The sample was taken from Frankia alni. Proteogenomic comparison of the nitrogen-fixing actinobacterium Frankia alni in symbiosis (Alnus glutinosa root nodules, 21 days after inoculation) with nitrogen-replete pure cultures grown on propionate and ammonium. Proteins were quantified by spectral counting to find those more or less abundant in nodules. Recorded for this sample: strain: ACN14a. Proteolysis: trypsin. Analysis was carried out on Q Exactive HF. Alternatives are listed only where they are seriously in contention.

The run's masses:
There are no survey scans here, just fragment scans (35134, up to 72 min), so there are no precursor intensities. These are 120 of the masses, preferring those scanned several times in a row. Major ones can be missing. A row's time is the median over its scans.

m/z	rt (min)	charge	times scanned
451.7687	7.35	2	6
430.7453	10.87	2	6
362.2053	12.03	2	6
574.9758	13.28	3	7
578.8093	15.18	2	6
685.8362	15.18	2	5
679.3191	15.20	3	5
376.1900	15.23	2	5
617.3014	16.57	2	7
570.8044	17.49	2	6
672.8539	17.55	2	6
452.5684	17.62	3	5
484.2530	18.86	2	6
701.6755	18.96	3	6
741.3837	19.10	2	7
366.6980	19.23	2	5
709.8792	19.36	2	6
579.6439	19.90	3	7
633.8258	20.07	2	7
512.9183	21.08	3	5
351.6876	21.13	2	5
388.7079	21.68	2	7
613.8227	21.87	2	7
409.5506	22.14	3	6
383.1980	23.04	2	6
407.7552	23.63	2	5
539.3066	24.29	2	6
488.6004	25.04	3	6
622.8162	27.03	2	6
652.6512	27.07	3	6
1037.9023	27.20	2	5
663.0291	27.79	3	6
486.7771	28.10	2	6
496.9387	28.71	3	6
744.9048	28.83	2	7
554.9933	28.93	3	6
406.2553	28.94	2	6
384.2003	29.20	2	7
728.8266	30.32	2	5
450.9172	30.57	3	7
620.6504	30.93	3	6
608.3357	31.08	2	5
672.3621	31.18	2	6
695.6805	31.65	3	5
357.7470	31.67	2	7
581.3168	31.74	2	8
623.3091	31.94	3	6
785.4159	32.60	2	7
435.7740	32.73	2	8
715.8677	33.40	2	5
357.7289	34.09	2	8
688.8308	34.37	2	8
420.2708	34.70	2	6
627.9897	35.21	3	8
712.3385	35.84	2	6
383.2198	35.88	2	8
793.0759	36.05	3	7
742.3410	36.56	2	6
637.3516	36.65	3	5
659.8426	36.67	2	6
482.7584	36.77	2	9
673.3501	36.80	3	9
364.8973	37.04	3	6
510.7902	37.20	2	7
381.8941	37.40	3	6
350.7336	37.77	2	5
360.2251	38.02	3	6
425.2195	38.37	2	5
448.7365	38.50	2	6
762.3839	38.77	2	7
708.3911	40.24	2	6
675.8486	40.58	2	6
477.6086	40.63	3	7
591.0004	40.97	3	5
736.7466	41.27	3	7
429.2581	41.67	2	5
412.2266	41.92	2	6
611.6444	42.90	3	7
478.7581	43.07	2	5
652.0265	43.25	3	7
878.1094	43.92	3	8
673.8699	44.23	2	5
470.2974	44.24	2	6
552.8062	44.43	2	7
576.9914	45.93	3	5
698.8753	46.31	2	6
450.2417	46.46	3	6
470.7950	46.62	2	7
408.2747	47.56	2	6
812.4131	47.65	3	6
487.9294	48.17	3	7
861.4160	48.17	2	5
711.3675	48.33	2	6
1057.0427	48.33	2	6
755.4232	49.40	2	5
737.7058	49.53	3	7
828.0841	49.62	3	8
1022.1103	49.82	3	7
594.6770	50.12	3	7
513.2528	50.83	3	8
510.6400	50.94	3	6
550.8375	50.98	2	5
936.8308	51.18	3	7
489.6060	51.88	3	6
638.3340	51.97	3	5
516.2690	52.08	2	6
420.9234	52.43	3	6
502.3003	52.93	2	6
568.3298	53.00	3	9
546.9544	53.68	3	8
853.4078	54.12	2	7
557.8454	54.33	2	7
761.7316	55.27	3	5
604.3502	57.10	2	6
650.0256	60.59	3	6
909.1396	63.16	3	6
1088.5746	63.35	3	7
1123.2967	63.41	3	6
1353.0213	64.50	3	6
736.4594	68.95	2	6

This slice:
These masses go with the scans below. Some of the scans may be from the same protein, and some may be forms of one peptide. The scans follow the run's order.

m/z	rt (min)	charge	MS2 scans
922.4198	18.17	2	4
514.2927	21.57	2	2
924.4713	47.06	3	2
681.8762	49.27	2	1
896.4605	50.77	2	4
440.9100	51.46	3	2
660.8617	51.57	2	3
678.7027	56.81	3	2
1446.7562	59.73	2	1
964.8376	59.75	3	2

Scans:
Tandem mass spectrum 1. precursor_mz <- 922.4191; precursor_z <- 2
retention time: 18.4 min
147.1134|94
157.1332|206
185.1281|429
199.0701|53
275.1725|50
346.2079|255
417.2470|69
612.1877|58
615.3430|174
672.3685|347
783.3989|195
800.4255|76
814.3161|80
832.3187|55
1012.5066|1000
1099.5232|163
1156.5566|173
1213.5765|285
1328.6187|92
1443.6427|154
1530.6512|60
Explained peaks:
- y(1)+ +K, 147.11
- y(2)+ +Q, 275.17
- y(3)+ +A, 346.21
- y(4)+ +A, 417.25
- y(6)+ +PT, 615.34
- y(7)+ +G, 672.37
- y(8)+ +Q, 800.43
- y(10)+ +PD, 1012.51
- y(11)+ +S, 1099.52
- y(12)+ +G, 1156.56
- y(13)+ +G, 1213.58
- y(14)+ +D, 1328.62
- y(15)+ +D, 1443.64
- y(16)+ +S, 1530.65
- b(2)+ +LA, 185.13
- b(9)+, 832.32
- y(8)-NH3+, 783.40
- b(9)-H2O+, 814.32
- a(2)+, 157.13
Sequence: LAESDDGGSPDQGPTAAQK
Estimated confidence: 99%
Protein: Branched-chain amino acid ABC transporter (FRAAL0725, Q0RSR2)

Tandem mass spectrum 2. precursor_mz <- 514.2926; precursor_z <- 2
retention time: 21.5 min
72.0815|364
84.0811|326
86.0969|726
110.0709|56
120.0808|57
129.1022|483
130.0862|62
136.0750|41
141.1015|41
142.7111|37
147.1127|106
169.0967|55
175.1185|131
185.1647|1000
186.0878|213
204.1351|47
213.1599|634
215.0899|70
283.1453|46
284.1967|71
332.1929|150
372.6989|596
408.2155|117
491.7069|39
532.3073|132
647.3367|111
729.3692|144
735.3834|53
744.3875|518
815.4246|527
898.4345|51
Explained peaks:
- y(1)+ +K, 147.11
- y(2)+ +G, 204.14
- y(3)+ +Q, 332.19
- y(5)+ +TV, 532.31
- y(6)+ +D, 647.34
- y(7)+ +P, 744.39
- y(7)++, 372.70
- y(8)+ +A, 815.42
- y(8)++, 408.22
- b(2)+ +VI, 213.16
- b(3)+ +A, 284.20
- y(1)-H2O+, 129.10
- y(1)-NH3+, 130.09
- a(2)+, 185.16
- internal AP-CO, 141.10
- internal AP, 169.10
- internal QG, 186.09
- imm. V, 72.08
- imm. K-NH3, 84.08
- imm. L/I, 86.10
Sequence: VIAPDTVQGK
Estimated confidence: 99%
Protein: Branched-chain amino acid ABC transporter (FRAAL0725, Q0RSR2)

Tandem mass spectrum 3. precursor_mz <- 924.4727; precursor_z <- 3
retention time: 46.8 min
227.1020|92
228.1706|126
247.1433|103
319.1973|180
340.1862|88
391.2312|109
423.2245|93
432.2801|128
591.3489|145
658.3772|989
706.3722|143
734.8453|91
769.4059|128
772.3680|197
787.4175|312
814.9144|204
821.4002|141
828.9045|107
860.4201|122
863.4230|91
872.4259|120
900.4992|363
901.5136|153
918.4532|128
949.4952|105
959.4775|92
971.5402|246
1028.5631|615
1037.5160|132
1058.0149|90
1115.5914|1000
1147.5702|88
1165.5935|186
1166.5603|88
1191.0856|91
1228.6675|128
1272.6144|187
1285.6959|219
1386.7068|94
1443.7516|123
Explained peaks:
- y(3)+ +TAK, 319.20
- y(4)+ +L, 432.28
- y(6)+ +PE, 658.38
- y(7)+ +E, 787.42
- y(8)+ +L, 900.50
- y(9)+ +A, 971.54
- y(10)+ +G, 1028.56
- y(11)+ +S, 1115.59
- y(12)+ +L, 1228.67
- y(13)+ +G, 1285.70
- y(15)+ +GT, 1443.75
- y(22)++, 1147.57
- y(23)++ +S, 1191.09
- y(24)++ +Y, 1272.61
- b(2)+ +KV, 228.17
- b(3)+ +Y, 391.23
- b(5)+ +SL, 591.35
- b(6)+ +D, 706.37
- b(7)+ +D, 821.40
- b(8)+ +K, 949.50
- b(14)++, 772.37
- b(15)++ +L, 828.90
- b(16)++ +S, 872.43
- y(7)-H2O+, 769.41
- b(13)-H2O++, 734.85
- b(16)-H2O++, 863.42
- parent-H2O+++, 918.45
- internal EP, 227.10
- internal LEP, 340.19
Sequence: KVYSLDDKSEYGTGLSGALEPELTAK
Estimated confidence: 99%
Protein: Branched-chain amino acid ABC transporter (FRAAL0725, Q0RSR2)

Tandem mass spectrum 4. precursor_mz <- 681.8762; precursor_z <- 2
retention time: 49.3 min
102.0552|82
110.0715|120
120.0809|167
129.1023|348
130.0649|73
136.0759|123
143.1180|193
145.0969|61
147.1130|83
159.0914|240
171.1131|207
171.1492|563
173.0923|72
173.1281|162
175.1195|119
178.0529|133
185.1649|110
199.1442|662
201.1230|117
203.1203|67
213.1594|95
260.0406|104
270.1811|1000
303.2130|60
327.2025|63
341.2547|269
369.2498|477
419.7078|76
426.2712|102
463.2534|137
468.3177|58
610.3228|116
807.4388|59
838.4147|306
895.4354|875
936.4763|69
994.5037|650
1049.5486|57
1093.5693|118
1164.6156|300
Explained peaks:
- y(1)+ +K, 147.11
- y(5)+, 463.25
- y(6)+ +F, 610.32
- y(8)+ +PM, 838.41
- y(8)++, 419.71
- y(9)+ +G, 895.44
- y(10)+ +V, 994.50
- y(11)+ +V, 1093.57
- y(12)+ +A, 1164.62
- b(2)+ +VV, 199.14
- b(3)+ +A, 270.18
- b(4)+ +V, 369.25
- b(5)+ +V, 468.32
- y(1)-H2O+, 129.10
- a(2)+, 171.15
- a(4)+, 341.25
- internal VA-CO, 143.12
- internal AT-CO, 145.10
- internal VA, 171.11
- internal AT, 173.09
- internal AVVG, 327.20
- imm. F, 120.08
Sequence: VVAVVGPMFSGATK
Estimated confidence: 99%
Protein: Branched-chain amino acid ABC transporter (FRAAL0725, Q0RSR2)

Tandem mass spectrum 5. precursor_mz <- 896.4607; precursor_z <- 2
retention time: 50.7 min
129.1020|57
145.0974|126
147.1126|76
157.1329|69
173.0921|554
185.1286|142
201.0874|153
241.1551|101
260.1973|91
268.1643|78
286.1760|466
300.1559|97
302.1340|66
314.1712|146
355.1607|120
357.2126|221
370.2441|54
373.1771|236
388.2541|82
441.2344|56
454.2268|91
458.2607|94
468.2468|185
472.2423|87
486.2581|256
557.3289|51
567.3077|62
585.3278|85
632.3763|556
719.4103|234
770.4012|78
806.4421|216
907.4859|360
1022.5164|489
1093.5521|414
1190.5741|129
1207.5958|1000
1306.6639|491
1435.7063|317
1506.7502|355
Explained peaks:
- y(1)+ +K, 147.11
- y(2)+ +L, 260.20
- y(3)+ +Q, 388.25
- y(5)+ +PF, 632.38
- y(6)+ +S, 719.41
- y(7)+ +S, 806.44
- y(8)+ +T, 907.49
- y(9)+ +D, 1022.52
- y(10)+ +A, 1093.55
- y(11)+ +N, 1207.60
- y(12)+ +V, 1306.66
- y(13)+ +E, 1435.71
- y(14)+ +A, 1506.75
- b(2)+ +TA, 173.09
- b(3)+ +I, 286.18
- b(4)+ +A, 357.21
- b(5)+ +E, 486.26
- b(6)+ +V, 585.33
- b(8)+ +NA, 770.40
- y(1)-H2O+, 129.10
- y(3)-H2O+, 370.24
- y(11)-NH3+, 1190.57
- b(3)-H2O+, 268.16
- b(5)-H2O+, 468.25
- b(6)-H2O+, 567.31
- a(2)+, 145.10
- a(5)+, 458.26
- a(6)+, 557.33
- internal AI-CO, 157.13
- internal AI, 185.13
- internal AE, 201.09
- internal AEV, 300.16
- internal IAE, 314.17
Sequence: TAIAEVNADTSSPFQLK
Estimated confidence: 99%
Protein: Branched-chain amino acid ABC transporter (FRAAL0725, Q0RSR2)

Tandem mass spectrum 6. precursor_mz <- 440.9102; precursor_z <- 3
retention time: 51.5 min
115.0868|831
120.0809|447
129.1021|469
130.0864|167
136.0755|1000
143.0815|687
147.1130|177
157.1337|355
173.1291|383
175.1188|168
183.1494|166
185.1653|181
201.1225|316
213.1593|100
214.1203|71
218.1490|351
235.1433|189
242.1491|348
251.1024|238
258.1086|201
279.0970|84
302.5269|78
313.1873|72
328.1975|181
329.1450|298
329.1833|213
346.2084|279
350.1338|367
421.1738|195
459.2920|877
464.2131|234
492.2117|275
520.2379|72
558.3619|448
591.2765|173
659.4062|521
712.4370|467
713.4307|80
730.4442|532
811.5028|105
Explained peaks:
- y(1)+ +K, 147.11
- y(2)+ +A, 218.15
- y(3)+ +Q, 346.21
- y(4)+ +L, 459.29
- y(5)+ +V, 558.36
- y(6)+ +T, 659.41
- y(7)+ +A, 730.44
- b(2)+ +AA, 143.08
- b(3)+ +A, 214.12
- b(4)+ +D, 329.15
- b(5)+ +Y, 492.21
- b(6)+ +V, 591.28
- y(1)-H2O+, 129.10
- y(1)-NH3+, 130.09
- y(2)-NH3+, 201.12
- y(3)-H2O+, 328.20
- y(3)-NH3+, 329.18
- y(7)-H2O+, 712.44
- y(8)-H2O+, 811.50
- a(2)+, 115.09
- a(5)+, 464.21
- internal VL-CO, 185.17
- internal VL, 213.16
- internal LQ, 242.15
- internal DY-CO, 251.10
- internal AAD, 258.11
- internal DY, 279.10
- internal LQA, 313.19
- internal ADY, 350.13
- internal AADY, 421.17
- imm. Y, 136.08
Sequence: AAADYVATVLQAK
Estimated confidence: 99%
Protein: Branched-chain amino acid ABC transporter (FRAAL0725, Q0RSR2)

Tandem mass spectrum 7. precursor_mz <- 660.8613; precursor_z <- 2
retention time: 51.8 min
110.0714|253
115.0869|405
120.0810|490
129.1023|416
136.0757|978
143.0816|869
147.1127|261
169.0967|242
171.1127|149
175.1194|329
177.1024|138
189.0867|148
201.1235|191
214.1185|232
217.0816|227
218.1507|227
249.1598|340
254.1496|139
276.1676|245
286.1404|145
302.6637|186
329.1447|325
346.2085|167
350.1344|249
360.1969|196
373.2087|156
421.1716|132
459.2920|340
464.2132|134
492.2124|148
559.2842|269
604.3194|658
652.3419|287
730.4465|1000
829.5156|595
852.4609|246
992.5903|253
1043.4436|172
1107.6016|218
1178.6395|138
The same neutral mass as scan 6, at another charge and at about the same time. The peaks in common include scan 6's b(3)+, b(4)+, b(5)+, y(1)+, y(2)+, y(3)+, y(4)+ and y(7)+.
Explained peaks:
- y(1)+ +K, 147.11
- y(2)+ +A, 218.15
- y(3)+ +Q, 346.21
- y(4)+ +L, 459.29
- y(7)+ +ATV, 730.45
- y(8)+ +V, 829.52
- y(10)+ +DY, 1107.60
- y(11)+ +A, 1178.64
- b(2)+ +AA, 143.08
- b(3)+ +A, 214.12
- b(4)+ +D, 329.14
- b(5)+ +Y, 492.21
- y(1)-H2O+, 129.10
- y(2)-NH3+, 201.12
- a(2)+, 115.09
- a(5)+, 464.21
- parent-NH3++, 652.34
- internal VA, 171.11
- internal ADY, 350.13
- internal AADY, 421.17
- imm. Y, 136.08
Sequence: AAADYVATVLQAK
Estimated confidence: 99%
Protein: Branched-chain amino acid ABC transporter (FRAAL0725, Q0RSR2)

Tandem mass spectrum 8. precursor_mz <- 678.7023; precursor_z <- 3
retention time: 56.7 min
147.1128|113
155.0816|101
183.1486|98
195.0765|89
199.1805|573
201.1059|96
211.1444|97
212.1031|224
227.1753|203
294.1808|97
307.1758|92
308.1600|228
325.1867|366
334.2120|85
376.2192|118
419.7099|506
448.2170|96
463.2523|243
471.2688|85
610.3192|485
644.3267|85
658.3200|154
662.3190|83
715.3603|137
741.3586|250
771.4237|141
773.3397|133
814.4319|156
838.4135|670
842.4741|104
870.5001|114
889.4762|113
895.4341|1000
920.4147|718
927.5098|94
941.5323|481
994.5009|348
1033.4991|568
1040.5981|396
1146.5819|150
Relative to scan 4, the neutral mass is about 671.35 Da heavier. Shared peaks include that scan's y(1)+, y(5)+, y(6)+, y(8)+, y(8)++, y(9)+ and y(10)+. Moved by the same mass: scan 4's b(2)+ to 870.50 (b(8)+ here), b(3)+ to 941.53 (b(9)+ here), b(4)+ to 1040.60 (b(10)+ here).
Explained peaks:
- y(1)+ +K, 147.11
- y(4)+ +GAT, 376.22
- y(5)+ +S, 463.25
- y(6)+ +F, 610.32
- y(7)+ +M, 741.36
- y(8)+ +P, 838.41
- y(8)++, 419.71
- y(9)+ +G, 895.43
- y(9)++, 448.22
- y(10)+ +V, 994.50
- b(2)+ +LI, 227.18
- b(7)+, 771.42
- b(8)+ +V, 870.50
- b(9)+ +A, 941.53
- b(9)++, 471.27
- b(10)+ +V, 1040.60
- a(2)+, 199.18
- internal GP, 155.08
Sequence: LIDDSKVVAVVGPMFSGATK
Estimated confidence: 99%
Protein: Branched-chain amino acid ABC transporter (FRAAL0725, Q0RSR2)

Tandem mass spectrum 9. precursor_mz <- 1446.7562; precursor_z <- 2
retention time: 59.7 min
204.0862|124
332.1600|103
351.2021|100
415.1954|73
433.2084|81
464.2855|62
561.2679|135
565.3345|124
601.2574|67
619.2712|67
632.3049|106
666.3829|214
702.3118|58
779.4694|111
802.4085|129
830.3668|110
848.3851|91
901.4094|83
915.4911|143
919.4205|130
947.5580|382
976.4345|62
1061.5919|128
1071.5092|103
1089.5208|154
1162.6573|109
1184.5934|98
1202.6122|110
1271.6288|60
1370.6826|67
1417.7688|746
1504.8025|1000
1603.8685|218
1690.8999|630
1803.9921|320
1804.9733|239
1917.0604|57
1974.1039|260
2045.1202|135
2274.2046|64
Explained peaks:
- y(3)+ +GFK, 351.20
- y(4)+ +L, 464.29
- y(5)+ +T, 565.33
- y(6)+ +T, 666.38
- y(7)+ +L, 779.47
- y(9)+ +PA, 947.56
- y(10)+ +N, 1061.59
- y(11)+ +T, 1162.66
- y(14)+ +PSA, 1417.77
- y(15)+ +S, 1504.80
- y(16)+ +V, 1603.87
- y(17)+ +S, 1690.90
- y(18)+ +L, 1803.99
- y(19)+ +L, 1917.06
- y(20)+ +G, 1974.10
- y(21)+ +A, 2045.12
- y(23)+ +TQ, 2274.20
- b(6)+, 619.27
- b(8)+ +TQ, 848.39
- b(9)+ +A, 919.42
- b(10)+ +G, 976.43
- b(11)+ +L, 1089.52
- b(12)+ +L, 1202.61
- b(6)-H2O+, 601.26
- b(7)-H2O+, 702.31
- b(8)-H2O+, 830.37
- b(9)-H2O+, 901.41
- b(11)-H2O+, 1071.51
- b(12)-H2O+, 1184.59
- b(13)-H2O+, 1271.63
- b(14)-H2O+, 1370.68
- internal PAY, 332.16
- internal PAYT, 433.21
- internal PAYTQ, 561.27
- internal PAYTQA, 632.30
Sequence: ASEPAYTQAGLLSVSPSATNPALTTLGFK
Estimated confidence: 99%
Protein: Branched-chain amino acid ABC transporter (FRAAL0725, Q0RSR2)

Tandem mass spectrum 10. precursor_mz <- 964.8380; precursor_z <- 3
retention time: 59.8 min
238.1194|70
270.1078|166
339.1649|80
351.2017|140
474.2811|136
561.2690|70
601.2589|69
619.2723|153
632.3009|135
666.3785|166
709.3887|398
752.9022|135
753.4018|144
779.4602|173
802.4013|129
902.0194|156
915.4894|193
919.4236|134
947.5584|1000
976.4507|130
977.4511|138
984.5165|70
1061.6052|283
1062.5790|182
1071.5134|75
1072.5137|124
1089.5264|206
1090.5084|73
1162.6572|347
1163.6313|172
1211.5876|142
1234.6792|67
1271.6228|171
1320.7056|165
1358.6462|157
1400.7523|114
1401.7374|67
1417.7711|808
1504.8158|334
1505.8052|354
The same neutral mass as scan 9, at another charge and at about the same time. Shared peaks include scan 9's y(3)+, y(6)+, y(7)+, y(9)+, y(10)+, y(11)+, y(14)+ and y(15)+.
Explained peaks:
- y(3)+ +GFK, 351.20
- y(6)+ +TTL, 666.38
- y(7)+ +L, 779.46
- y(9)+ +PA, 947.56
- y(9)++, 474.28
- y(10)+ +N, 1061.61
- y(11)+ +T, 1162.66
- y(13)+ +SA, 1320.71
- y(14)+ +P, 1417.77
- y(14)++, 709.39
- y(15)+ +S, 1504.82
- y(15)++, 752.90
- b(6)+, 619.27
- b(9)+ +TQA, 919.42
- b(10)+ +G, 976.45
- b(11)+ +L, 1089.53
- y(14)-NH3+, 1400.75
- b(3)-H2O+, 270.11
- b(6)-H2O+, 601.26
- b(11)-H2O+, 1071.51
- b(11)-NH3+, 1072.51
- b(13)-H2O+, 1271.62
- internal PAYTQ, 561.27
- internal PAYTQA, 632.30
- y(15)++ 13C, 753.40
- b(10)+ 13C, 977.45
Sequence: ASEPAYTQAGLLSVSPSATNPALTTLGFK
Estimated confidence: 90%
Protein: Branched-chain amino acid ABC transporter (FRAAL0725, Q0RSR2)

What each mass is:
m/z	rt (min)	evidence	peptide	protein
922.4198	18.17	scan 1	LAESDDGGSPDQGPTAAQK	Branched-chain amino acid ABC transporter (Q0RSR2)
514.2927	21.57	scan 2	VIAPDTVQGK	Branched-chain amino acid ABC transporter (Q0RSR2)
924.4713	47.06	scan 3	KVYSLDDKSEYGTGLSGALEPELTAK	Branched-chain amino acid ABC transporter (Q0RSR2)
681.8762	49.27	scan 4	VVAVVGPMFSGATK	Branched-chain amino acid ABC transporter (Q0RSR2)
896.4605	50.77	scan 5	TAIAEVNADTSSPFQLK	Branched-chain amino acid ABC transporter (Q0RSR2)
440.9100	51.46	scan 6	AAADYVATVLQAK	Branched-chain amino acid ABC transporter (Q0RSR2)
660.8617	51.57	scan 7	AAADYVATVLQAK	Branched-chain amino acid ABC transporter (Q0RSR2)
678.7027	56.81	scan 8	LIDDSKVVAVVGPMFSGATK	Branched-chain amino acid ABC transporter (Q0RSR2)
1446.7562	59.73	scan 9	ASEPAYTQAGLLSVSPSATNPALTTLGFK	Branched-chain amino acid ABC transporter (Q0RSR2)
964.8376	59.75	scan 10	ASEPAYTQAGLLSVSPSATNPALTTLGFK	Branched-chain amino acid ABC transporter (Q0RSR2)

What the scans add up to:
- Scans 1, 2, 3, 4, 5, 6, 7, 8, 9 and 10: 8 peptides of Branched-chain amino acid ABC transporter (FRAAL0725, Q0RSR2). These scans cover residues 47-131 and 136-184 of its 374 residues.